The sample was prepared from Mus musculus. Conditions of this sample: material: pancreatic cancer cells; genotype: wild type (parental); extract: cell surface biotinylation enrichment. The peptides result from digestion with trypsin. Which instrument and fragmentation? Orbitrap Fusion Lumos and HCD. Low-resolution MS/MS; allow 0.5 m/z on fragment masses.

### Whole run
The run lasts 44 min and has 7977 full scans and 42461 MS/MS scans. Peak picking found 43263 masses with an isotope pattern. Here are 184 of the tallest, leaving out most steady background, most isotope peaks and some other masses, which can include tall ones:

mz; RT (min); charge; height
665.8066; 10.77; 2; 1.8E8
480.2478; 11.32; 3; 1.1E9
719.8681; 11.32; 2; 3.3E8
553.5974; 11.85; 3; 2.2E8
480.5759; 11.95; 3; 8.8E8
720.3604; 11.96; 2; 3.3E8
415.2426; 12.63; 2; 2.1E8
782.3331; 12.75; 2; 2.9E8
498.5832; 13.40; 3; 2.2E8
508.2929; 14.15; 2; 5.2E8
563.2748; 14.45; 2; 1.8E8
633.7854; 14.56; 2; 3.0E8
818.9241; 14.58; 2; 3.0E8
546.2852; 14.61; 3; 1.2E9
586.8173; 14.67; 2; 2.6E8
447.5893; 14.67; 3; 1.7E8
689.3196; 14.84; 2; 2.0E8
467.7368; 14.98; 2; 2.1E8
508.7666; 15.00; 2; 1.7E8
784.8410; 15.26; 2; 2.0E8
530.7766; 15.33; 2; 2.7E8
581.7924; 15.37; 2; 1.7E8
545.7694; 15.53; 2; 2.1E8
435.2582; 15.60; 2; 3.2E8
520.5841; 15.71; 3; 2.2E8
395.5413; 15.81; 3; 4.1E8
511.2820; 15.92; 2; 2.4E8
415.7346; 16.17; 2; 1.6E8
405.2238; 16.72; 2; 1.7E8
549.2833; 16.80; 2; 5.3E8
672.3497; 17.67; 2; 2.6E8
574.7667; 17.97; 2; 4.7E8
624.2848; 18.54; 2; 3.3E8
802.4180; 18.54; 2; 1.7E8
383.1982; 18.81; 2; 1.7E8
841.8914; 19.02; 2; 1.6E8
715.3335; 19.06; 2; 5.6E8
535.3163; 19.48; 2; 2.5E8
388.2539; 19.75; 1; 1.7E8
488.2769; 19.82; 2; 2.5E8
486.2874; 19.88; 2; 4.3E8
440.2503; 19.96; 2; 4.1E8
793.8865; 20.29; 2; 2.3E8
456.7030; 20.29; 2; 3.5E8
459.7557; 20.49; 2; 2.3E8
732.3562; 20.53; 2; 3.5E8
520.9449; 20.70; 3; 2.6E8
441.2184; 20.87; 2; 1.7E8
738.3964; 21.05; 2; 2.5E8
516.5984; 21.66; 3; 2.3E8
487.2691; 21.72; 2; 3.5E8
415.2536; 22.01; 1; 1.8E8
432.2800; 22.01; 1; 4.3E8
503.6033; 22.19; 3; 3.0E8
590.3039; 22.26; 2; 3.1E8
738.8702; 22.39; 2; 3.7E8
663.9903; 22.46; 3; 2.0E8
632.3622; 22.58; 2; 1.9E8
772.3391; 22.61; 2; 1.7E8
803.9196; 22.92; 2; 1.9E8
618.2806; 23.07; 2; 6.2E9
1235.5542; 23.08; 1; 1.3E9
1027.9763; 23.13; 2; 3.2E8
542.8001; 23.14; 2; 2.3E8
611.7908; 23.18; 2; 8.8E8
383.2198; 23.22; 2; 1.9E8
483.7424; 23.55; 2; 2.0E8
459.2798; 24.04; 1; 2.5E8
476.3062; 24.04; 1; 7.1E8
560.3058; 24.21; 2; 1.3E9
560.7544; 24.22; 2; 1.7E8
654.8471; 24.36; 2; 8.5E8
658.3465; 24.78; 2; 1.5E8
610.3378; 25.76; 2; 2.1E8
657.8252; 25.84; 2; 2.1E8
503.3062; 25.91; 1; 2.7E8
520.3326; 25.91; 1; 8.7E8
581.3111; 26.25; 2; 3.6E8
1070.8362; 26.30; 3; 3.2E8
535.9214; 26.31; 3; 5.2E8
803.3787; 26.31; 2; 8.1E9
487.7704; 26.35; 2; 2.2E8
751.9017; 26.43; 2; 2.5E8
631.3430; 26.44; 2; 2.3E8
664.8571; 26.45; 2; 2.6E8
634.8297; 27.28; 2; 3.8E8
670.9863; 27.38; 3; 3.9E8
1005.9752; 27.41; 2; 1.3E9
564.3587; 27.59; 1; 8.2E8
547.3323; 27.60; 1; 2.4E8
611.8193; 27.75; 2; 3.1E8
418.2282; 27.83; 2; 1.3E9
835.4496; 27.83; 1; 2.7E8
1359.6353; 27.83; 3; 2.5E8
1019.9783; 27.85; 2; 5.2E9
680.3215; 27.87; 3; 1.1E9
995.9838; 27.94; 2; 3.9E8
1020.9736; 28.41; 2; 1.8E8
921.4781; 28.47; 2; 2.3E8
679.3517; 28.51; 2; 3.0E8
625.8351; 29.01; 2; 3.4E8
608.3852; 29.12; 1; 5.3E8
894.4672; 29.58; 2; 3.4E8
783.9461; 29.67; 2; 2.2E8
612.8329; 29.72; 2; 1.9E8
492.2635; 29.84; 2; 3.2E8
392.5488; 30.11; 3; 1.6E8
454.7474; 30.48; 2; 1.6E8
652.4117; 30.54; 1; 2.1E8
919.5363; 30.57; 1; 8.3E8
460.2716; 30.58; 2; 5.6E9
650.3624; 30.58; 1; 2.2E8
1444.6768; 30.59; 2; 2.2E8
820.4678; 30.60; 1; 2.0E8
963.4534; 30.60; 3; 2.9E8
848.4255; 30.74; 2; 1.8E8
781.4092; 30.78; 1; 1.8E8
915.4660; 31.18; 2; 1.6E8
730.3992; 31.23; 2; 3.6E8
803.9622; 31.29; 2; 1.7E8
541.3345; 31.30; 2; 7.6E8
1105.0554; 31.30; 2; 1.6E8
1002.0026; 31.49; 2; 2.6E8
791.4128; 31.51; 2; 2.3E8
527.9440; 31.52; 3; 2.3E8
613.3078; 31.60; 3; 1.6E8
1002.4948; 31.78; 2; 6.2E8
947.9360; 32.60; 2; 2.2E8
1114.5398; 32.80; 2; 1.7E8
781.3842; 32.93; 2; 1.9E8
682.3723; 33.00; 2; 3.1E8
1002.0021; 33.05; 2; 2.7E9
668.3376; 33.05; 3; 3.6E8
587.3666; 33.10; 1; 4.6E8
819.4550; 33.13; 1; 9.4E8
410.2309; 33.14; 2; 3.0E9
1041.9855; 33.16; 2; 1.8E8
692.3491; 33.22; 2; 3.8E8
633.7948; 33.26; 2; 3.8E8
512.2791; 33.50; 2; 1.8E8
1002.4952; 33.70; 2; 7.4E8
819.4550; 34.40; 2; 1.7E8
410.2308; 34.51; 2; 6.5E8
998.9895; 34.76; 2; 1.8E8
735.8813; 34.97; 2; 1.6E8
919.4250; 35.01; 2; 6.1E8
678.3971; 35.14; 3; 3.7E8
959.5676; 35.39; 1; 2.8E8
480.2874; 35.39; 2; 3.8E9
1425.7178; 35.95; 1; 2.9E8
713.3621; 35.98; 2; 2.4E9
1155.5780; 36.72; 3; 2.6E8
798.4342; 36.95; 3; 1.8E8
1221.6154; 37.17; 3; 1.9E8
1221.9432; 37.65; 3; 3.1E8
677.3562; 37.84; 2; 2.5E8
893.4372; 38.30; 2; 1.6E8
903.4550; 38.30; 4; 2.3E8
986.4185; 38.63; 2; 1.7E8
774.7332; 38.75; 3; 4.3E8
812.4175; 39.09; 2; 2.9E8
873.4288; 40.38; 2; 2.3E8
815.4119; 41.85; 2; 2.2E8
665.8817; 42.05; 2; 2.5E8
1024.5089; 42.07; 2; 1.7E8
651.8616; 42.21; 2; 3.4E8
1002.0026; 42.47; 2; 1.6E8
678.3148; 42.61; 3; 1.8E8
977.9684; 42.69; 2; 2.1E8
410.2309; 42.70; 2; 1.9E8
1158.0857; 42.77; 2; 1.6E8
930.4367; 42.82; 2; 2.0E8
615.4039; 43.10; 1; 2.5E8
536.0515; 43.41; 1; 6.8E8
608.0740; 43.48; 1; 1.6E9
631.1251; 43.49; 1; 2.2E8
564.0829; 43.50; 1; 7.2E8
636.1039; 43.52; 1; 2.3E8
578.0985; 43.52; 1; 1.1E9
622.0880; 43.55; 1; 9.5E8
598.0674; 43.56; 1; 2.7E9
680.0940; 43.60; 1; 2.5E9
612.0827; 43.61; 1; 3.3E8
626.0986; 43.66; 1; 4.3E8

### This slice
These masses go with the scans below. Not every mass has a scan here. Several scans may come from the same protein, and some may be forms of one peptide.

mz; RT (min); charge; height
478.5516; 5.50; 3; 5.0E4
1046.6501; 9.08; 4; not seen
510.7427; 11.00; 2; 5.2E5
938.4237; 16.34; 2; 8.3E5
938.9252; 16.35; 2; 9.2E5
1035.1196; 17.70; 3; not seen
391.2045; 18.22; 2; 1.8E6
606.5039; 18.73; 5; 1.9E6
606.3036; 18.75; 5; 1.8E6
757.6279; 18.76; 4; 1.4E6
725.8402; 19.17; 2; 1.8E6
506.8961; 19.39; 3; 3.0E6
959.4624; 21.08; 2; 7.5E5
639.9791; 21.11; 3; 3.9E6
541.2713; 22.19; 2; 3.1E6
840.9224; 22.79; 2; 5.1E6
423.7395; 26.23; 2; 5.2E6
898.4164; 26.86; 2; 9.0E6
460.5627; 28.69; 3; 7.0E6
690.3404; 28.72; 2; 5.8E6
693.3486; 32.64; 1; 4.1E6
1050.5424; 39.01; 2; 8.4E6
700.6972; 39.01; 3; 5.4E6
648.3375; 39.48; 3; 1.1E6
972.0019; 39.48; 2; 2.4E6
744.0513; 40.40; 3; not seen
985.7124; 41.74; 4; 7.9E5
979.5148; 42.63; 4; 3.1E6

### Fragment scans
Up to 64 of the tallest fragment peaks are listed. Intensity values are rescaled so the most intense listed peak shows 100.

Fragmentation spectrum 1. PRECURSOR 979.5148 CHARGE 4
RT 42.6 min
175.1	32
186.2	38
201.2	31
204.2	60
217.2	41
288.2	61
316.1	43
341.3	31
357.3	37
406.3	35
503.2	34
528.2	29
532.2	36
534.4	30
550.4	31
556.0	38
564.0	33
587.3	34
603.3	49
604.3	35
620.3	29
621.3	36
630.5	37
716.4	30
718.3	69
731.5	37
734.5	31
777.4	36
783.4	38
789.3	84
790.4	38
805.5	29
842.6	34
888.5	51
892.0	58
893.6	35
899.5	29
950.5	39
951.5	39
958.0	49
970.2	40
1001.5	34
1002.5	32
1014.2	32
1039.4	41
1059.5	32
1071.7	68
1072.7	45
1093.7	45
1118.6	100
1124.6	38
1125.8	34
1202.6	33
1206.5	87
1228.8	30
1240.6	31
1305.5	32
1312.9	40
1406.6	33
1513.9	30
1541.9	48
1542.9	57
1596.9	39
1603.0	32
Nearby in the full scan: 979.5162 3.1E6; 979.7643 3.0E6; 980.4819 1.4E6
Annotated peaks: y1 +R 175.1, y2 +I 288.2, y6 718.3, y7 +A 789.3, y8 +V 888.5, y9 +L 1001.5, y15 1596.9, b8 950.5, b10 +PA 1118.6, b14 1541.9, b29++ 1513.9, y4 or b4 532.2, y7 iso1 790.4, b14 iso1 1542.9
Putative peptide: RVEFVTFAPAPPTQPPEEPVGAPAVQSILVAGEEDIR via the M+1 peak
ID confidence: 0.90
Not ruled out: n/a
Protein: Transmembrane protein 132A (Tmem132a, Q922P8)

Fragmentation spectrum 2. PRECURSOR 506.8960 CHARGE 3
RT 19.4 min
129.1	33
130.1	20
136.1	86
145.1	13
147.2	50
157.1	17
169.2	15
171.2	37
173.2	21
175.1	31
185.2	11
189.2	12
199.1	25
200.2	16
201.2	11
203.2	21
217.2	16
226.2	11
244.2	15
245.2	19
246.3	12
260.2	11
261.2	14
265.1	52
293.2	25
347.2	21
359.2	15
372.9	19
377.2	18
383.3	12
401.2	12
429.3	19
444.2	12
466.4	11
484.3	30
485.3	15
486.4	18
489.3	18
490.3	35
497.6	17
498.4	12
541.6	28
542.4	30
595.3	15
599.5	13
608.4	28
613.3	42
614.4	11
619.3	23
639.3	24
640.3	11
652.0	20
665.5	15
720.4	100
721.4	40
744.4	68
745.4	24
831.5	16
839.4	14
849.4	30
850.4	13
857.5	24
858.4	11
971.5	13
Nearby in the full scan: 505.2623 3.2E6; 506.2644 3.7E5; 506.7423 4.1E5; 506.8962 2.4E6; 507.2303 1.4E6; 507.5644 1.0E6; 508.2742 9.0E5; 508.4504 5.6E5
Annotated peaks: y1 +K 147.2, y2 +L 260.2, y3 +S 347.2, y4 +H 484.3, y5 +E 613.3, y6 +M 744.4, y6++ 372.9, y7 +L 857.5, y7++ 429.3, y8 +N 971.5, y8++ 486.4, y10++ +DE 608.4, y11++ +S 652.0, b2 +ES 217.2, y1-H2O 129.1, y5-H2O 595.3, b2-H2O 199.1, b4-H2O 401.2, a2 189.2, y5 iso1 614.4, y6 iso1 745.4, y7 iso1 858.4
Putative peptide: ESSDENLMEHSLK
ID confidence: 0.99
Not ruled out: n/a
Protein: Bone morphogenetic protein receptor type-2 (Bmpr2, O35607)

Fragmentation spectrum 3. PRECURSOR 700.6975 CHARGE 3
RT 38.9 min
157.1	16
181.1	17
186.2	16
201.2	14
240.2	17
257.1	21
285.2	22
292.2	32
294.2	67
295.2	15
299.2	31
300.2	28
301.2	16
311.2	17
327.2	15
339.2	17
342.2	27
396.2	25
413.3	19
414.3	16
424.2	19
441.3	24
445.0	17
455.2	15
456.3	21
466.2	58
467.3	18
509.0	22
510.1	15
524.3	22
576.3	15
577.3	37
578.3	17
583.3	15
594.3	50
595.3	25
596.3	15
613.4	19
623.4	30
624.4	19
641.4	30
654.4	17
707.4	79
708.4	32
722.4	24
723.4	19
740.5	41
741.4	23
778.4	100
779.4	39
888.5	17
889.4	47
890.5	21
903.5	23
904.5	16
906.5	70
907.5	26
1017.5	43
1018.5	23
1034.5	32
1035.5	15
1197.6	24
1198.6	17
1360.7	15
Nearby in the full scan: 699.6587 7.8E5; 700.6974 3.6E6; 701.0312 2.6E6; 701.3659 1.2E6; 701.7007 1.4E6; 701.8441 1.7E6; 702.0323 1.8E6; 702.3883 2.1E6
Annotated peaks: y2 +FK 294.2, y4 +GD 466.2, y5 +Q 594.3, y6 +L 707.4, y7 +A 778.4, y8 +Q 906.5, y9 +Q 1034.5, y10 +Y 1197.6, y11 +Y 1360.7, b2 +VG 157.1, b3 +Q 285.2, b4 +G 342.2, b5 +V 441.3, b7 +SL 641.4, b8 +V 740.5, b9 +Y 903.5, y5-H2O 576.3, y5-NH3 577.3, y8-H2O 888.5, y8-NH3 889.4, b5-NH3 424.2, b7-H2O 623.4, b8-H2O 722.4, a3 257.1, a7 613.4, y4 iso1 467.3, y5-NH3 iso1 578.3, y5 iso1 595.3, y6 iso1 708.4, b8 iso1 741.4, y7 iso1 779.4, y8-NH3 iso1 890.5, b9 iso1 904.5, y8 iso1 907.5, y9 iso1 1035.5, y10 iso1 1198.6
Putative peptide: VGQGVSLVYYQQALQGDFK
ID confidence: 0.99
Not ruled out: n/a
Protein: Junctional adhesion molecule B (Jam2, Q9JI59)

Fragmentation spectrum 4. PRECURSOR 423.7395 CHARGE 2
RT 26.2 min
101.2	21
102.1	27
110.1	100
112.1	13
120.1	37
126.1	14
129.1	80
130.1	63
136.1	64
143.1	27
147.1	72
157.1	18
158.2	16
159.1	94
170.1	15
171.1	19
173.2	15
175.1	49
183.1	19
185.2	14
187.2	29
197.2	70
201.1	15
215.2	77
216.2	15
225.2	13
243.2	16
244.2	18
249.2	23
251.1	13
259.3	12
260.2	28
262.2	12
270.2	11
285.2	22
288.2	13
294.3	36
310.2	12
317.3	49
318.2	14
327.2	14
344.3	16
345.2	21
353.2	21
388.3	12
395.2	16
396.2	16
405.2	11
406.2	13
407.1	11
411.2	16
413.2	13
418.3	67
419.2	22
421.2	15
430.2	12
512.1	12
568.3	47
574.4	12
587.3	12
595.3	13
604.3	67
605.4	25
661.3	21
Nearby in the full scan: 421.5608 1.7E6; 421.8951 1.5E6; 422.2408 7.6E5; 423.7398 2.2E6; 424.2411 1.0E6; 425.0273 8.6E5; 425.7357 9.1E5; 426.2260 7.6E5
Annotated peaks: y1 +K 147.1, y2 +L 260.2, y3 +G 317.3, y4 +T 418.3, y5 +W 604.3, b2 +EI 243.2, y1-H2O 129.1, b2-H2O 225.2, b3-H2O 411.2, a1 102.1, a2 215.2, b5 or y5-NH3 587.3, immonium W 159.1, y4 iso1 419.2, y5 iso1 605.4
Putative peptide: EIWTGLK
ID confidence: 0.98
Not ruled out: n/a
Protein: Lymphocyte antigen 75 (Ly75, Q60767) (or a close relative)

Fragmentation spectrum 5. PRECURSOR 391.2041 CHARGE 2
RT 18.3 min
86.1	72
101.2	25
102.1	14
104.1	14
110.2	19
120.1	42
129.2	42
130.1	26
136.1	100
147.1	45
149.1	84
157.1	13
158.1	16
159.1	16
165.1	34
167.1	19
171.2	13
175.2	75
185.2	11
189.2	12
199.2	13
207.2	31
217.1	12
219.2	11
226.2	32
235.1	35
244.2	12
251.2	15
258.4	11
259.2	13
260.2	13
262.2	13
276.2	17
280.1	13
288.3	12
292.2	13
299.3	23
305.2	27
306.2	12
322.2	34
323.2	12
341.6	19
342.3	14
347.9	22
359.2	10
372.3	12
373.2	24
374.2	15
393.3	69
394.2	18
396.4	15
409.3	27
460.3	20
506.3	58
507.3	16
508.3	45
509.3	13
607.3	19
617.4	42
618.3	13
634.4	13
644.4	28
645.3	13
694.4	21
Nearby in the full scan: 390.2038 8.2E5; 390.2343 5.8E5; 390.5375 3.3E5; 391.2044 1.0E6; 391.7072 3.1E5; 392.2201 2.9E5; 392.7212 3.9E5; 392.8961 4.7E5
Annotated peaks: y1 +R 175.2, y2 +T 276.2, y3 +P 373.2, y4 +S 460.3, y5++ +H 299.3, y6 +P 694.4, y6++ 347.9, b2 +SP 185.2, b3 +H 322.2, b4 +S 409.3, b5 +P 506.3, b6 +T 607.3, y1-NH3 158.1, y2-NH3 259.2, b2-H2O 167.1, a2 or y1-H2O 157.1, immonium H 110.2, b5 iso1 507.3
Putative peptide: SPHSPTR
ID confidence: 0.90
Not ruled out: n/a
Protein: SPATA31 subfamily H, pseudogene 1 (Spata31h-ps1, A0ABA7IXD6)

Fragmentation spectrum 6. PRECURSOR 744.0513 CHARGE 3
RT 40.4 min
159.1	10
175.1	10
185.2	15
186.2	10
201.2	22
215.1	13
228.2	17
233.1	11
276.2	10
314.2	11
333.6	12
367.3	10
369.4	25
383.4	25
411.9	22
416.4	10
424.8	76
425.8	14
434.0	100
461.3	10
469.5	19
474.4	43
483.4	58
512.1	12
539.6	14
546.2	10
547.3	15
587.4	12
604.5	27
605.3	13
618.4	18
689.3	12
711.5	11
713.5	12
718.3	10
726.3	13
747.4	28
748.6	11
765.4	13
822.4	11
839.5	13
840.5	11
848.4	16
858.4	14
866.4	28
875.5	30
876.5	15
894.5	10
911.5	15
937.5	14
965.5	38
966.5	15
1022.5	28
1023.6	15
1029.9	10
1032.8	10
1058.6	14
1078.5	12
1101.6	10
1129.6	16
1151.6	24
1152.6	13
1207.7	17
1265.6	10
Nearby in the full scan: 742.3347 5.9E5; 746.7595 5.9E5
Annotated peaks: y5 547.3, y6 +A 618.4, y7 +E 747.4, y8 +Q 875.5, y9 +F 1022.5, y9++ 512.1, y10 +E 1151.6, y16++ 911.5, b5++ 333.6, b6 +V 765.4, b6++ 383.4, b7 +T 866.4, b7++ 434.0, b8 +V 965.5, b8++ 483.4, b9 +I 1078.5, b10 +E 1207.7, b10++ 604.5, y2-NH3 233.1, y8-NH3 858.4, b7-H2O 848.4, b7-H2O++ 424.8, b8-H2O++ 474.4, a8 937.5, y7 iso1 748.6, y8 iso1 876.5, b8 iso1 966.5, y9 iso1 1023.6, y10 iso1 1152.6
Putative peptide: DHRQEVTVIEFQEAILACK via the M+1 peak
ID confidence: 0.99
Not ruled out: n/a
Protein: Junctional adhesion molecule B (Jam2, Q9JI59)

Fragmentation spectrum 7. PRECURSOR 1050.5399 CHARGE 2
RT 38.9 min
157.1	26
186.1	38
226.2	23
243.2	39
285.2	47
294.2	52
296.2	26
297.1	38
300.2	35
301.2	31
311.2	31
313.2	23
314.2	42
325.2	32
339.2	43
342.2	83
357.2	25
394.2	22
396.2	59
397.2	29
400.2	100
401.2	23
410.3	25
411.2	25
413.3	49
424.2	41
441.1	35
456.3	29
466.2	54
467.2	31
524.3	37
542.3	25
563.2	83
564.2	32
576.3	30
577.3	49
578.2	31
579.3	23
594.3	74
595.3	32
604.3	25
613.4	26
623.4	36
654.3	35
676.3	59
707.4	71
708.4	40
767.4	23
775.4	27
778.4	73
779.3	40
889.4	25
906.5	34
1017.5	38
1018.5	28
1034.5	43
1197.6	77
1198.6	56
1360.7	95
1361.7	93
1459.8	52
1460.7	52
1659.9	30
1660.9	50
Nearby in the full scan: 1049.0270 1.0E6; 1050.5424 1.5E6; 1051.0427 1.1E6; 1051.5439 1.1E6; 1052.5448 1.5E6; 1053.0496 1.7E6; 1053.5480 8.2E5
The same neutral mass as scan 3, at another charge and at about the same time. The peaks in common include that scan's y4, y5, y6, y7, y8, y9, y10 and y11.
Annotated peaks: y2 +FK 294.2, y4 +GD 466.2, y5 +Q 594.3, y6 +L 707.4, y7 +A 778.4, y8 +Q 906.5, y9 +Q 1034.5, y10 +Y 1197.6, y11 +Y 1360.7, y12 +V 1459.8, y14 +SL 1659.9, b2 +VG 157.1, b3 +Q 285.2, b4 +G 342.2, b5 +V 441.1, y8-NH3 889.4, b5-NH3 424.2, b7-H2O 623.4, a4 314.2, a5 413.3, a7 613.4, y5 iso1 595.3, y6 iso1 708.4, y7 iso1 779.3, y10 iso1 1198.6, y11 iso1 1361.7, y12 iso1 1460.7
Putative peptide: VGQGVSLVYYQQALQGDFK
ID confidence: 0.99
Not ruled out: n/a
Protein: Junctional adhesion molecule B (Jam2, Q9JI59)

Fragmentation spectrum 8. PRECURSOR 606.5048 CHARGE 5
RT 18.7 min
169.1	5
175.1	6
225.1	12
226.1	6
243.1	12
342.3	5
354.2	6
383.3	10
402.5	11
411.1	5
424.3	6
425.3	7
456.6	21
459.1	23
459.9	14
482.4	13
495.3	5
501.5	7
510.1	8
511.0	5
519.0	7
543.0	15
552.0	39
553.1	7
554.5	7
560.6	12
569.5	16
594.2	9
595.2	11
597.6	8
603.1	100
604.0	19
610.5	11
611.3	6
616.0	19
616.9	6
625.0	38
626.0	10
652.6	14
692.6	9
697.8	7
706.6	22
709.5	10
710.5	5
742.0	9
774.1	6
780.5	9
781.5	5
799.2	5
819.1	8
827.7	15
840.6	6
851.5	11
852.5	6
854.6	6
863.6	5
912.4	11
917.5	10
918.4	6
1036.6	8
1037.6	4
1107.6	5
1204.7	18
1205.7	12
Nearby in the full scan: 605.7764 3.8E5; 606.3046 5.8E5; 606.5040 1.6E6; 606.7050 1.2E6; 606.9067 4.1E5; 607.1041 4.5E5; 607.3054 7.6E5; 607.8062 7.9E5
Annotated peaks: y1 +R 175.1, y3 +AH 383.3, y4 +V 482.4, y5 +I 595.2, y6 +N 709.5, y7 +A 780.5, y8 +A 851.5, y10 +GQ 1036.6, y10++ 519.0, y11 +A 1107.6, y11++ 554.5, y12 +P 1204.7, y13++ +V 652.6, y18+++ 594.2, b2 +SH 225.1, b8++ 424.3, b11++ +ATT 560.6, b12++ +Q 625.0, b13++ +Y 706.6, b14++ +A 742.0, b15++ +N 799.2, b16++ +G 827.7, b18++ +AV 912.4, b16+++ or b5 552.0, y6 iso1 710.5, y7 iso1 781.5, y8 iso1 852.5, y10 iso1 1037.6, y12 iso1 1205.7
Putative peptide: SHNVNSHAATTQYANGAVPAGQAANIVAHR via the M+1 peak
ID confidence: 0.85
Not ruled out: SHNVNSHAATTQYAN(deam)GAVPAGQAANIVAHR [0.10]
Protein: Bone morphogenetic protein receptor type-2 (Bmpr2, O35607)

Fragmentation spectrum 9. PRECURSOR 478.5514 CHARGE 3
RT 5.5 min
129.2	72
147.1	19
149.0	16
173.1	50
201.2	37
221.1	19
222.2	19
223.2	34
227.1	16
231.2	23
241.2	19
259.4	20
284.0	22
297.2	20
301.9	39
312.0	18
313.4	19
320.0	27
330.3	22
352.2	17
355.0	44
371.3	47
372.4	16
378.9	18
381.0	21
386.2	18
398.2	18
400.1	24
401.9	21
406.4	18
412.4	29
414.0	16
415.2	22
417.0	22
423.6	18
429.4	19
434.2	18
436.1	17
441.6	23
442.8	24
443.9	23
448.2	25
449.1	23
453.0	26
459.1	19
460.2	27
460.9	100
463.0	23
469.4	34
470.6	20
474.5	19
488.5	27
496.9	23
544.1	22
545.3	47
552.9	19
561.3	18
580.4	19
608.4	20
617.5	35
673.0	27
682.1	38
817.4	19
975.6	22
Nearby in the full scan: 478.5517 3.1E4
Annotated peaks: y1 +K 147.1, y4++ +NEA 231.2, y8++ 453.0, y9 +A 975.6, y9++ 488.5, y10++ +E 552.9, y11++ +E 617.5, y12++ +E 682.1, b2 +AE 201.2, b4 +EE 459.1, y1-H2O 129.2, b3-H2O 312.0, a2 173.1, b3 or y3-NH3 330.3
Putative peptide: AEEEAGKEENEAK
ID confidence: 0.99
Not ruled out: n/a
Protein: Transmembrane protein 132A (Tmem132a, Q922P8)

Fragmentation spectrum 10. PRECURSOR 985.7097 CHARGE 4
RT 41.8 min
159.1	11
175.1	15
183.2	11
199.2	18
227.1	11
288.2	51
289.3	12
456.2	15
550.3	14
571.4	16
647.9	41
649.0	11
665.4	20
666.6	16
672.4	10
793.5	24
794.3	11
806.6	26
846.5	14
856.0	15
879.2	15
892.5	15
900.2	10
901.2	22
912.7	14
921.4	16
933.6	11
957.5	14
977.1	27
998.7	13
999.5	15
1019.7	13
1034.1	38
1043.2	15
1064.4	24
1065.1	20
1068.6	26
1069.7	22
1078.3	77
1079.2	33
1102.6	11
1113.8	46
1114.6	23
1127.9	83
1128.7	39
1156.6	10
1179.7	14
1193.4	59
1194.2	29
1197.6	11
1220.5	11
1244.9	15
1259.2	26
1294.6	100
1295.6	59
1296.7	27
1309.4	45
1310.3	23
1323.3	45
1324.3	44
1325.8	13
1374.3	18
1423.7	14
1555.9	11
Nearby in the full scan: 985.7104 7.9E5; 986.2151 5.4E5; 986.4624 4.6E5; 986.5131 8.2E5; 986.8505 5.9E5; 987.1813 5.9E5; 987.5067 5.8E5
Annotated peaks: y1 +R 175.1, y2 +I 288.2, y4 +FD 550.3, y5 +D 665.4, y6 +Q 793.5, y7 +Q 921.4, y8 +F 1068.6, y9 +E 1197.6, y10 +P 1294.6, y10++ 647.9, y11 +E 1423.7, b4 456.2, b10 1156.6, b18++ 1043.2, b19++ +A 1078.3, b20++ +V 1127.9, b21++ +M 1193.4, b22++ +M 1259.2, b23++ +E 1323.3, b2-NH3 227.1, b17++ or a9 999.5, y25+++ or b18-H2O++ 1034.1, immonium W 159.1, y6 iso1 794.3, y8 iso1 1069.7, y10 iso1 1295.6
Putative peptide: RSPDLQGSWQ(deam)WSDRTPVSAVMMEPEFQQDFDIR
ID confidence: 0.50
Not ruled out: RSPDLQ(deam)GSWQWSDRTPVSAVMMEPEFQQDFDIR [0.45]
Protein: Lymphocyte antigen 75 (Ly75, Q60767)

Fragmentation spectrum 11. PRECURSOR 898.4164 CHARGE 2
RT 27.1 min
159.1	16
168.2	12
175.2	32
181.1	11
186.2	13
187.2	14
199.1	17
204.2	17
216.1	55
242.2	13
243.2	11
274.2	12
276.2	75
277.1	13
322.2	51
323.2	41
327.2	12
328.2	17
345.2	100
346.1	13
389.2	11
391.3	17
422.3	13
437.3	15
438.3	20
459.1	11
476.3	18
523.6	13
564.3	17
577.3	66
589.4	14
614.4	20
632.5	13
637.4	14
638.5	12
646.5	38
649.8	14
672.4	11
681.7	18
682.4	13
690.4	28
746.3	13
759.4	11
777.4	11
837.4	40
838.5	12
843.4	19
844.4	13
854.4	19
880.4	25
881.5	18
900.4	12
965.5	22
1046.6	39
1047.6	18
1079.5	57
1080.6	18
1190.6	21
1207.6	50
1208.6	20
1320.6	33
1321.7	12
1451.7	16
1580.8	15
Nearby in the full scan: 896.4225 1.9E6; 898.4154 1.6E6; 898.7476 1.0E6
Annotated peaks: y1 +R 175.2, y2 +T 276.2, y3 +D 391.3, y5 +GE 577.3, y6 +I 690.4, y7 +F 837.4, y8 +Q 965.5, y9 +N 1079.5, y10 +Q 1207.6, y11 +L 1320.6, y12 +M 1451.7, y13 +E 1580.8, b2 +SQ 216.1, b3 +E 345.2, b4 +M 476.3, b5 +L 589.4, y6-H2O 672.4, y10-NH3 1190.6, b2-NH3 199.1, b3-H2O 327.2, b3-NH3 328.2, b4-NH3 459.1, y7 iso1 838.5, y9 iso1 1080.6, y10 iso1 1208.6, y11 iso1 1321.7
Putative peptide: SQEMLQNQFIGEDTR
ID confidence: 0.99
Not ruled out: n/a
Protein: Bone morphogenetic protein receptor type-2 (Bmpr2, O35607)

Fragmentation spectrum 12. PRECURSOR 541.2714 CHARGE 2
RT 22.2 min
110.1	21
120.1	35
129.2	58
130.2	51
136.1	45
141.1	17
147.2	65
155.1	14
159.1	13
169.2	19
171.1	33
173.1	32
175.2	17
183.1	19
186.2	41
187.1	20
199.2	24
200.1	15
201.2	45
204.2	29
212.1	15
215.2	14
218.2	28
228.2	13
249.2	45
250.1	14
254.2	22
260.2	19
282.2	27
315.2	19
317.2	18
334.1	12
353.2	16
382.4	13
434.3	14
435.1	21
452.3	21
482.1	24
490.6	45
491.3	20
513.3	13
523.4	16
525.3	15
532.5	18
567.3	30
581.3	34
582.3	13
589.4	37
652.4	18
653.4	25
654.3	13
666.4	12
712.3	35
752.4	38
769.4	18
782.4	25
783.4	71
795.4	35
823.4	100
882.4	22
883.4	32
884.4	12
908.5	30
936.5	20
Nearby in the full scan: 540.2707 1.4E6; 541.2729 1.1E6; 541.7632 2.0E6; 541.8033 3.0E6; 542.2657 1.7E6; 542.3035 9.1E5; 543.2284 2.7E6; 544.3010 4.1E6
Annotated peaks: y1 +K 147.2, y2 +G 204.2, y3 +L 317.2, y5 +SY 567.3, y6 +V 666.4, y7 +C 769.4, y8 +N 883.4, y9++ +P 490.6, b2 +TP 199.2, y1-H2O 129.2, y2-H2O 186.2, a2 171.1, p-H2O++ 532.5, immonium Y 136.1, y8 iso1 884.4
Putative peptide: TPNCVSYLGK
ID confidence: 0.99
Not ruled out: n/a
Protein: Lymphocyte antigen 75 (Ly75, Q60767)

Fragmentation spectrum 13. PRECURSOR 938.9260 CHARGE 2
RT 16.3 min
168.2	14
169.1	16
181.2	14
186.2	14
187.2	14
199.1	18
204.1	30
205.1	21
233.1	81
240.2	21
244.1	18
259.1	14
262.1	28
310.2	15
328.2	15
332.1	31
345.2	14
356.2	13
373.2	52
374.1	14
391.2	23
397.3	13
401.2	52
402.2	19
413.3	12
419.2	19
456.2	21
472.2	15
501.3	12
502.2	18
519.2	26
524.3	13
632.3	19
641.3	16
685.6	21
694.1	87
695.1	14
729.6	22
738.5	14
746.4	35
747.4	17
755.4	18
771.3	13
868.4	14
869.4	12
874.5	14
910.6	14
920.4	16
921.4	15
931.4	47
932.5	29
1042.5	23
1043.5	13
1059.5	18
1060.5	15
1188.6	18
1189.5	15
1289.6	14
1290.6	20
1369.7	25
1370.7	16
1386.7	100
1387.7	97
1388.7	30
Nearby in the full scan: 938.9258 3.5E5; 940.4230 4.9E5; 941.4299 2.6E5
Annotated peaks: y2 +DK 262.1, y3 +E 391.2, y4 +Q 519.2, y5 +L 632.3, y6 +N 746.4, y7 +Q 874.5, y8 +G 931.4, y9 +Q 1059.5, y10 +E 1188.6, y11 +T 1289.6, y12 +P 1386.7, y12++ 694.1, y13++ +A 729.6, b2 +CE 233.1, b3 +V 332.1, b4 +S 419.2, y2-H2O 244.1, y3-H2O 373.2, y4-NH3 502.2, y9-NH3 1042.5, b4-H2O 401.2, b5-H2O 472.2, b4-H2O iso1 402.2, y6 iso1 747.4, y8 iso1 932.5, y9-NH3 iso1 1043.5, y9 iso1 1060.5, y10 iso1 1189.5, y12 iso1 1387.7
Putative peptide: CEVSAPTEQGQNLQEDK via the M+1 peak
ID confidence: 0.98
Not ruled out: n/a
Protein: Junctional adhesion molecule B (Jam2, Q9JI59)

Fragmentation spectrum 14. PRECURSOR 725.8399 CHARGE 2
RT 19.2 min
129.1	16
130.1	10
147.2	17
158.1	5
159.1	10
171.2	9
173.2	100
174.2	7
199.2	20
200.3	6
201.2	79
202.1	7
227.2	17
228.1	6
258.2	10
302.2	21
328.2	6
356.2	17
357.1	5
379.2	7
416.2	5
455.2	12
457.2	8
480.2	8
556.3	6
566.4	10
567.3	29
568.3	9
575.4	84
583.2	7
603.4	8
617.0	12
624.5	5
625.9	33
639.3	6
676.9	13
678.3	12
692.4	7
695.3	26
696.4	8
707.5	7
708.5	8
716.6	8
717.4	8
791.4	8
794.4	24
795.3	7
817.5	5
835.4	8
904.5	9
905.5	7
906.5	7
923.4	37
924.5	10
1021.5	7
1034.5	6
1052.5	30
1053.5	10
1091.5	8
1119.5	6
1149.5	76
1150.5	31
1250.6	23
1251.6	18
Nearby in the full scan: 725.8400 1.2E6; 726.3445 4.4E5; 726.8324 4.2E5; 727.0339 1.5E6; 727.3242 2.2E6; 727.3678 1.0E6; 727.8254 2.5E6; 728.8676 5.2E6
Annotated peaks: y1 +K 147.2, y3 +CE 379.2, y4 +T 480.2, y5 +S 567.3, y6 +Q 695.3, y7 +V 794.4, y8 +E 923.4, y9 +E 1052.5, y10 +P 1149.5, y10++ 575.4, y11 +T 1250.6, y11++ 625.9, b2 +TV 201.2, b3 +T 302.2, y1-H2O 129.1, y2-H2O 258.2, y6-NH3 678.3, y9-H2O 1034.5, y10-H2O++ 566.4, y11-H2O++ 617.0, b6-H2O 639.3, a2 173.2, y5 iso1 568.3, y6 iso1 696.4, y7 iso1 795.3, y8 iso1 924.5, y9 iso1 1053.5, y10 iso1 1150.5, y11 iso1 1251.6
Putative peptide: TVTPEEVQSTCEK
ID confidence: 0.99
Not ruled out: n/a
Protein: Lymphocyte antigen 75 (Ly75, Q60767)

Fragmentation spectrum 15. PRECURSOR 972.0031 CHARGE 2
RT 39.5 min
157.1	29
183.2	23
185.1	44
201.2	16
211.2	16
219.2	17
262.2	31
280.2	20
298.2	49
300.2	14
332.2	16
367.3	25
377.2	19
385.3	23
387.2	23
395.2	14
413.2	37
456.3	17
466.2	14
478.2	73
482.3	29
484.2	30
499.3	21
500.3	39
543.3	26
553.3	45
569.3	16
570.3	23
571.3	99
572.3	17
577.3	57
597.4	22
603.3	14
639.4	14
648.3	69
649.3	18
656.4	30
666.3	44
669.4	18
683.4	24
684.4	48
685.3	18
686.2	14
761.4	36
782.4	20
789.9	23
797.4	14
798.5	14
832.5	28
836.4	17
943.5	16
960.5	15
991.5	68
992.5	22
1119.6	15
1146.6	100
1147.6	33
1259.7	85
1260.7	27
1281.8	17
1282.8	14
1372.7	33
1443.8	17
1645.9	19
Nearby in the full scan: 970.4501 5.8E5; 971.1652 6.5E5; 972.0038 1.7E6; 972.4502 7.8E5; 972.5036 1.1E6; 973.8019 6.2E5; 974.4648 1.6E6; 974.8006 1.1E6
Annotated peaks: y2 +DK 262.2, y3 +D 377.2, y4 +T 478.2, y5 +V 577.3, y6 +A 648.3, y7 +L 761.4, y8 +A 832.5, y9 +Q 960.5, y11 +GE 1146.6, y12 +L 1259.7, y13 +I 1372.7, y14 +A 1443.8, y16 +SD 1645.9, b2 +SP 185.1, b3 +L 298.2, b4 +S 385.3, b5 +D 500.3, b6 +A 571.3, b7 +I 684.4, b8 +L 797.4, y9-NH3 943.5, b3-H2O 280.2, b4-H2O 367.3, b5-H2O 482.3, b6-H2O 553.3, b7-H2O 666.3, b9-H2O 836.4, a2 157.1, a6 543.3, a7 656.4, b6 iso1 572.3, y6 iso1 649.3, b7 iso1 685.3, y11 iso1 1147.6, y12 iso1 1260.7
Putative peptide: SPLSDAILGEQALAVTDDK
ID confidence: 0.99
Not ruled out: n/a
Protein: Transmembrane protein 132A (Tmem132a, Q922P8)

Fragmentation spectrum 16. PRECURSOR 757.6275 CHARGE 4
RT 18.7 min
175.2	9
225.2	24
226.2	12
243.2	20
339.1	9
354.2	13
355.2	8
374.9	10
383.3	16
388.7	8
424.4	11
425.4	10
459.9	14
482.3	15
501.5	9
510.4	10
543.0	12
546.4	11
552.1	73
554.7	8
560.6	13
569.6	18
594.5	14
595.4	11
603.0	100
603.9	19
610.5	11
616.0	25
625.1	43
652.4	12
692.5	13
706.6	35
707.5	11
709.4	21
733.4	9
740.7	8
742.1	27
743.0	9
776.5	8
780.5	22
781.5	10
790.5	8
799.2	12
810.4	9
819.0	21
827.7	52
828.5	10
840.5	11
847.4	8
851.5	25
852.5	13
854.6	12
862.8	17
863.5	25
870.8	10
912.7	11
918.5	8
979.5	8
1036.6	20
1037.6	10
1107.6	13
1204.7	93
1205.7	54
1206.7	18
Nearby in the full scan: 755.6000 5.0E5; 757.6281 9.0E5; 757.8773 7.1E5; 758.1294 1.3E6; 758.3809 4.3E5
Annotated peaks: y1 +R 175.2, y3 +AH 383.3, y4 +V 482.3, y5 +I 595.4, y6 +N 709.4, y7 +A 780.5, y8 +A 851.5, y9 +Q 979.5, y10 +G 1036.6, y11 +A 1107.6, y12 +P 1204.7, y12++ 603.0, y13++ +V 652.4, b2 +SH 225.2, b3 +N 339.1, b7 776.5, b7++ 388.7, b8 +A 847.4, b8++ 424.4, b9 +A 918.5, b9++ 459.9, b10++ +T 510.4, b12++ +TQ 625.1, b13++ +Y 706.6, b14++ +A 742.1, b15++ +N 799.2, b16++ +G 827.7, b17++ +A 862.8, b18++ +V 912.7, y6-NH3 692.5, b16+++ or b5 552.1, y7 iso1 781.5, y8 iso1 852.5, y10 iso1 1037.6, y12 iso1 1205.7
Putative peptide: SHNVNSHAATTQYANGAVPAGQAANIVAHR
ID confidence: 0.99
Not ruled out: n/a
Protein: Bone morphogenetic protein receptor type-2 (Bmpr2, O35607)

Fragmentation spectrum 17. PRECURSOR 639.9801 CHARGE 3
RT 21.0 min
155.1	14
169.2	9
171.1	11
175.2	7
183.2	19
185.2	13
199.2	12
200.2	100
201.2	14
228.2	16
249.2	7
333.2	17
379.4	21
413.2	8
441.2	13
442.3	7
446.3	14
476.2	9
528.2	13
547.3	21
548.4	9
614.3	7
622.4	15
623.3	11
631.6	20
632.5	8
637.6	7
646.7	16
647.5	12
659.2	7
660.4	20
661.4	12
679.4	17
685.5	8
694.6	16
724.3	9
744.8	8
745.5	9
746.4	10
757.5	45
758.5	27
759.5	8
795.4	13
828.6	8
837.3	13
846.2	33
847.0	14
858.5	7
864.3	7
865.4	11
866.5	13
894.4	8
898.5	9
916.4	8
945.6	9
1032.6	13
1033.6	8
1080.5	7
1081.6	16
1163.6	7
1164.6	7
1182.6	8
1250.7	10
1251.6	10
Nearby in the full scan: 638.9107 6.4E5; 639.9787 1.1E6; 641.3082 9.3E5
Annotated peaks: y3 +GEK 333.2, y4 +I 446.3, y5 +T 547.3, y6 +L 660.4, y7 +P 757.5, y7++ 379.4, y8 +T 858.5, y9 +S 945.6, y10 +S 1032.6, y11 +M 1163.6, y12 +S 1250.7, y13++ +H 694.6, y16++ +SSE 846.2, b2 +NI 228.2, y13-H2O++ 685.5, a2 200.2, y5 iso1 548.4, y7 iso1 758.5, y10 iso1 1033.6
Putative peptide: NISSEHSMSSTPLTIGEK
ID confidence: 0.99
Not ruled out: n/a
Protein: Bone morphogenetic protein receptor type-2 (Bmpr2, O35607)

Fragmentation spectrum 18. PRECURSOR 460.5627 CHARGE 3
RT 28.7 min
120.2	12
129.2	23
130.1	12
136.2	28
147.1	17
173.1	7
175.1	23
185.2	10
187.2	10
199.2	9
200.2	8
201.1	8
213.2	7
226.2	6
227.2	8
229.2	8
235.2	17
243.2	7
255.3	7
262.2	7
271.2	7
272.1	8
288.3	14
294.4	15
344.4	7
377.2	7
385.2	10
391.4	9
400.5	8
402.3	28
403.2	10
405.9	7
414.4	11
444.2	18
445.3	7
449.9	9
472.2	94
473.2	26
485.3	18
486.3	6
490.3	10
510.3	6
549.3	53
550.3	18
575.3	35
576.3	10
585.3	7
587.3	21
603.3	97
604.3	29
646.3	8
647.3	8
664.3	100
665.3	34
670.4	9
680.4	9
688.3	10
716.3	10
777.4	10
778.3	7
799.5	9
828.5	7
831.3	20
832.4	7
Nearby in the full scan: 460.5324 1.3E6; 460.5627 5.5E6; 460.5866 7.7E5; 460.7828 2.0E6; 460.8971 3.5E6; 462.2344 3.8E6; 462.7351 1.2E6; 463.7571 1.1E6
Annotated peaks: y1 +R 175.1, y2 +I 288.3, y3 +N 402.3, y4 +F 549.3, y5 +D 664.3, y6 +I 777.4, b2 +DR 272.1, b4 +AE 472.2, b6 +MI 716.3, b7 +D 831.3, y2-NH3 271.2, y3-NH3 385.2, y8-H2O++ 510.3, b5-H2O 585.3, a4 444.2, b5 or b10++ 603.3, immonium F 120.2, y3 iso1 403.2, b4 iso1 473.2, y4 iso1 550.3, y5 iso1 665.3, y6 iso1 778.3, b7 iso1 832.4
Putative peptide: DRAEMIDFNIR
ID confidence: 0.99
Not ruled out: n/a
Protein: Junctional adhesion molecule B (Jam2, Q9JI59)

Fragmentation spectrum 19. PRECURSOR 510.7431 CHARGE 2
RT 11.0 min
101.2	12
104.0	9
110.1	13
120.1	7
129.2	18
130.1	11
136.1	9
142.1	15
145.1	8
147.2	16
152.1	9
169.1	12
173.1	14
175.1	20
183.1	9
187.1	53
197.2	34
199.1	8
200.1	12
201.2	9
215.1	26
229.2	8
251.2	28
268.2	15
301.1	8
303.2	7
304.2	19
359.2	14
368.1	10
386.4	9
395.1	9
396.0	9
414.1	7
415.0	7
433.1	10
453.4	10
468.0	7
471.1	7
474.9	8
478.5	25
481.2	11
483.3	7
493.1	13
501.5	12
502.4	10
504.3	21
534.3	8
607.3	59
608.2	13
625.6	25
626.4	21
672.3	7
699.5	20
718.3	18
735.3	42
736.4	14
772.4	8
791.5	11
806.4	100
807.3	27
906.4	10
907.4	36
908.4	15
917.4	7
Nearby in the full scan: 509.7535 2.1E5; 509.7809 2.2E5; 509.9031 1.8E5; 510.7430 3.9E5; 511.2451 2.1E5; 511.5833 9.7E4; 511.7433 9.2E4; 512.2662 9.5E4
Annotated peaks: y1 +R 175.1, y2 +E 304.2, y4 +AE 504.3, y5 +C 607.3, y6 +Q 735.3, y7 +A 806.4, y8 +T 907.4, b2 +LT 215.1, y6-NH3 718.3, b2-H2O 197.2, b3-H2O 268.2, a2 187.1, y5 iso1 608.2, y6 iso1 736.4, y7 iso1 807.3, y8 iso1 908.4
Putative peptide: LTAQCAEER
ID confidence: 0.99
Not ruled out: n/a
Protein: Bone morphogenetic protein receptor type-2 (Bmpr2, O35607)

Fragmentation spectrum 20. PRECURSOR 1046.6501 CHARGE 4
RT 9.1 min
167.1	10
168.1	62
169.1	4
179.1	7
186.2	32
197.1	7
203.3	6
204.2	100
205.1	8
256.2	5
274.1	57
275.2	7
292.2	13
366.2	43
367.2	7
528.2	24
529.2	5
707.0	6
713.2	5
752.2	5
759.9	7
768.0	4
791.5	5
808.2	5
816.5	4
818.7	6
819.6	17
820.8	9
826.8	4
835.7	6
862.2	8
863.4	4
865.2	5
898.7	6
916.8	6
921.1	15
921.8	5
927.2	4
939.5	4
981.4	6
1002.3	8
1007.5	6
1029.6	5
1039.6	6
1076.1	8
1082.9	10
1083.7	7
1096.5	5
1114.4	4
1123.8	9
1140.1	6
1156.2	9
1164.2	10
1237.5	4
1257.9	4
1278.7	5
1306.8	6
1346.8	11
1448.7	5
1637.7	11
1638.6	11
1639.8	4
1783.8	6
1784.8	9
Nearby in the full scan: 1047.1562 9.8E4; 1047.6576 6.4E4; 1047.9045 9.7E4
Annotated peaks: -
Putative peptide: no peptide assigned

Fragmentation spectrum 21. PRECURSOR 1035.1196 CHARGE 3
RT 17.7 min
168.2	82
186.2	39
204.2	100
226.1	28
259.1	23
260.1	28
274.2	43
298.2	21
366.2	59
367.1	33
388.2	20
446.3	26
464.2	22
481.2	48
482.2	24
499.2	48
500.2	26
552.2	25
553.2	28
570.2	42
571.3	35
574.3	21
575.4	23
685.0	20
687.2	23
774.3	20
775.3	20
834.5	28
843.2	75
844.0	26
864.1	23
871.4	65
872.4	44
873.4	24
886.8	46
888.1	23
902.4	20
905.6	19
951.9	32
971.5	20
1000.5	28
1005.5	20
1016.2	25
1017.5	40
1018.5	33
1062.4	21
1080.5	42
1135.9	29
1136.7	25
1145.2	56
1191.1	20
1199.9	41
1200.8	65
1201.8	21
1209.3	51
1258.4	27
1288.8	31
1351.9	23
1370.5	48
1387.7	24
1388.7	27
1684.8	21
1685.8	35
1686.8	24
Annotated peaks: y2 +LK 260.1, y4 +GE 446.3, y5 +Q(deam) 575.4, y7 +AE 775.3, y7++ 388.2, y13 1388.7, y16 +PAE 1685.8, y16++ 843.2, y18++ +ES 951.9, y19++ +E 1016.2, y20++ +E 1080.5, y21++ +E 1145.2, y22++ +Q 1209.3, y23++ +V 1258.4, y25++ +DA 1351.9, b5++ 259.1, b7 +AV 687.2, b23++ 1200.8, y16-H2O++ 834.5, b2-H2O 226.1, b5-H2O 499.2, b6-H2O 570.2, b17++ or y17++ 886.8, y16 iso1 1686.8
Putative peptide: ENGTDAVQEEEESPAEGSKDEPAEQ(deam)GELK
ID confidence: 0.45
Not ruled out: n/a
Protein: Hypoxia up-regulated protein 1 (Hyou1, Q9JKR6), if the peptide is right

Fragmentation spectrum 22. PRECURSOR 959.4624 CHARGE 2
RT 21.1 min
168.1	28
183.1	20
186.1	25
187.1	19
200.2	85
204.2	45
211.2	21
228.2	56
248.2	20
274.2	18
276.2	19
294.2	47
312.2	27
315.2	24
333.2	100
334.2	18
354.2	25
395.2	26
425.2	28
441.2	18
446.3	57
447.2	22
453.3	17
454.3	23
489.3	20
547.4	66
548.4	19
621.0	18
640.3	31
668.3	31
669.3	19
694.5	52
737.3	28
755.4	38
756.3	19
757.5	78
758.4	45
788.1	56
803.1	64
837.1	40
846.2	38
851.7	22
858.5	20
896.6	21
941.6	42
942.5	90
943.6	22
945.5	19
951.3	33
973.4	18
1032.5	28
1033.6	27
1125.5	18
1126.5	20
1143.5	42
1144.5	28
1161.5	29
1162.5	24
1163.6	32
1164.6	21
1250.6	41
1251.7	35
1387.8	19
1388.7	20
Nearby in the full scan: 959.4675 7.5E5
The same neutral mass as scan 17, at another charge and at about the same time. Shared peaks include scan 17's y7, y8, y9, y10, y11, y12, y13++ and y16++.
Annotated peaks: y2 +EK 276.2, y3 +G 333.2, y4 +I 446.3, y5 +T 547.4, y7 +PL 757.5, y8 +T 858.5, y9 +S 945.5, y10 +S 1032.5, y11 +M 1163.6, y12 +S 1250.6, y13 +H 1387.8, y13++ 694.5, y16++ +SSE 846.2, b2 +NI 228.2, b3 +S 315.2, b6 +SEH 668.3, b7 +S 755.4, b9 +MS 973.4, b11 +ST 1161.5, b2-NH3 211.2, b7-H2O 737.3, b11-H2O 1143.5, a2 200.2, a6 640.3, p-NH3++ 951.3, y4 iso1 447.2, y5 iso1 548.4, b7 iso1 756.3, y7 iso1 758.4, b11 iso1 1162.5, y11 iso1 1164.6, y12 iso1 1251.7, y13 iso1 1388.7
Putative peptide: NISSEHSMSSTPLTIGEK
ID confidence: 0.99
Not ruled out: n/a
Protein: Bone morphogenetic protein receptor type-2 (Bmpr2, O35607)

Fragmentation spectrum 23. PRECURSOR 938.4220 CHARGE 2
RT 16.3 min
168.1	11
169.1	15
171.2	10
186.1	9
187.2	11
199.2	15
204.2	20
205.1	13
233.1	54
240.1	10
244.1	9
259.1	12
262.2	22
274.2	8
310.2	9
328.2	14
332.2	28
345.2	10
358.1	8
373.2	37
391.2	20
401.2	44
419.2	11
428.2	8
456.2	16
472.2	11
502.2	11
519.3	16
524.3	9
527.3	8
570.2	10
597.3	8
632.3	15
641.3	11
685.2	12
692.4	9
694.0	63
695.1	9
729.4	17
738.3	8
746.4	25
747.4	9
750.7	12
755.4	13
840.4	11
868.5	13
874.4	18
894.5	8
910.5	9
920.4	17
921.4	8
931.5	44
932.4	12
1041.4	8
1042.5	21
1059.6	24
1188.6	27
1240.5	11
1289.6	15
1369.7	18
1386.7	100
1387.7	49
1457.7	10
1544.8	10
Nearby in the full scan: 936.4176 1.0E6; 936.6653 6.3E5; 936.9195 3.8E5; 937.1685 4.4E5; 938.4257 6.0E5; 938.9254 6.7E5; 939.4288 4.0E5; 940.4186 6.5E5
Annotated peaks: y2 +DK 262.2, y3 +E 391.2, y4 +Q 519.3, y5 +L 632.3, y6 +N 746.4, y7 +Q 874.4, y8 +G 931.5, y9 +Q 1059.6, y10 +E 1188.6, y11 +T 1289.6, y12 +P 1386.7, y12++ 694.0, y13 +A 1457.7, y14 +S 1544.8, b2 +CE 233.1, b3 +V 332.2, b4 +S 419.2, y2-H2O 244.1, y3-H2O 373.2, y9-NH3 1042.5, y12-NH3 1369.7, b4-H2O 401.2, b5-H2O 472.2, y13++ or y6-NH3 729.4, y6 iso1 747.4, y8 iso1 932.4, y12 iso1 1387.7
Putative peptide: CEVSAPTEQGQNLQEDK
ID confidence: 0.99
Not ruled out: n/a
Protein: Junctional adhesion molecule B (Jam2, Q9JI59)

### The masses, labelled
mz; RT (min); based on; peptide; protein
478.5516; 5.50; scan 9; AEEEAGKEENEAK; Tmem132a
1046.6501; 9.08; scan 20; unknown; -
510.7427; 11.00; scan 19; LTAQCAEER; Bmpr2
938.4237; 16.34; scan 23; CEVSAPTEQGQNLQEDK; Jam2
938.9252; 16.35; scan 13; CEVSAPTEQGQNLQEDK via the M+1 peak; Jam2
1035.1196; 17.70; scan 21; ENGTDAVQEEEESPAEGSKDEPAEQ(deam)GELK (only a guess); Hyou1, if the peptide is right
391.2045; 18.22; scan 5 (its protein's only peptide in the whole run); SPHSPTR; Spata31h-ps1 (rests on one peptide)
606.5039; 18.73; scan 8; SHNVNSHAATTQYANGAVPAGQAANIVAHR via the M+1 peak; Bmpr2
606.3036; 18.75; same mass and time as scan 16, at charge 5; SHNVNSHAATTQYANGAVPAGQAANIVAHR; Bmpr2
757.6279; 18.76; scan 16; SHNVNSHAATTQYANGAVPAGQAANIVAHR; Bmpr2
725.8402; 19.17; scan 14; TVTPEEVQSTCEK; Ly75
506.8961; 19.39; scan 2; ESSDENLMEHSLK; Bmpr2
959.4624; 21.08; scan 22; NISSEHSMSSTPLTIGEK; Bmpr2
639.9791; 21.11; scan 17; NISSEHSMSSTPLTIGEK; Bmpr2
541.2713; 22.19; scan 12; TPNCVSYLGK; Ly75
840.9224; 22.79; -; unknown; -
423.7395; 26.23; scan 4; EIWTGLK; Ly75 (or a close relative)
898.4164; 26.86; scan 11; SQEMLQNQFIGEDTR; Bmpr2
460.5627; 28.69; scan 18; DRAEMIDFNIR; Jam2
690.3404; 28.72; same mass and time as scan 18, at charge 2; DRAEMIDFNIR; Jam2
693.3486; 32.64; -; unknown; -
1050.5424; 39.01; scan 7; VGQGVSLVYYQQALQGDFK; Jam2
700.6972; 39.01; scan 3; VGQGVSLVYYQQALQGDFK; Jam2
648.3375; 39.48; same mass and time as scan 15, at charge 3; SPLSDAILGEQALAVTDDK; Tmem132a
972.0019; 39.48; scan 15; SPLSDAILGEQALAVTDDK; Tmem132a
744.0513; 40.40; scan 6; DHRQEVTVIEFQEAILACK via the M+1 peak; Jam2
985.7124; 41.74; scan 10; RSPDLQGSWQ(deam)WSDRTPVSAVMMEPEFQQDFDIR (site uncertain); Ly75
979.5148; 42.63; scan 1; RVEFVTFAPAPPTQPPEEPVGAPAVQSILVAGEEDIR via the M+1 peak; Tmem132a

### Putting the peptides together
- Scans 1, 9 and 15: 3 peptides of Transmembrane protein 132A (Tmem132a, Q922P8). These scans cover residues 610-628, 809-821 and 957-993 of its 1018 residues.
- Scans 2, 8, 11, 16, 17, 19 and 22: 5 peptides of Bone morphogenetic protein receptor type-2 (Bmpr2, O35607). These scans cover residues 492-500, 565-582, 679-691 and 813-857 of its 1038 residues.
- Scans 3, 6, 7, 13, 18 and 23: 4 peptides of Junctional adhesion molecule B (Jam2, Q9JI59). These scans cover residues 34-52, 67-96 and 110-126 of its 298 residues.
- Scans 4, 10, 12 and 14: 4 peptides of Lymphocyte antigen 75 (Ly75, Q60767). These scans cover residues 420-426, 459-468, 718-750 and 1268-1280 of its 1723 residues. 1 of the peptides could also come from a close relative.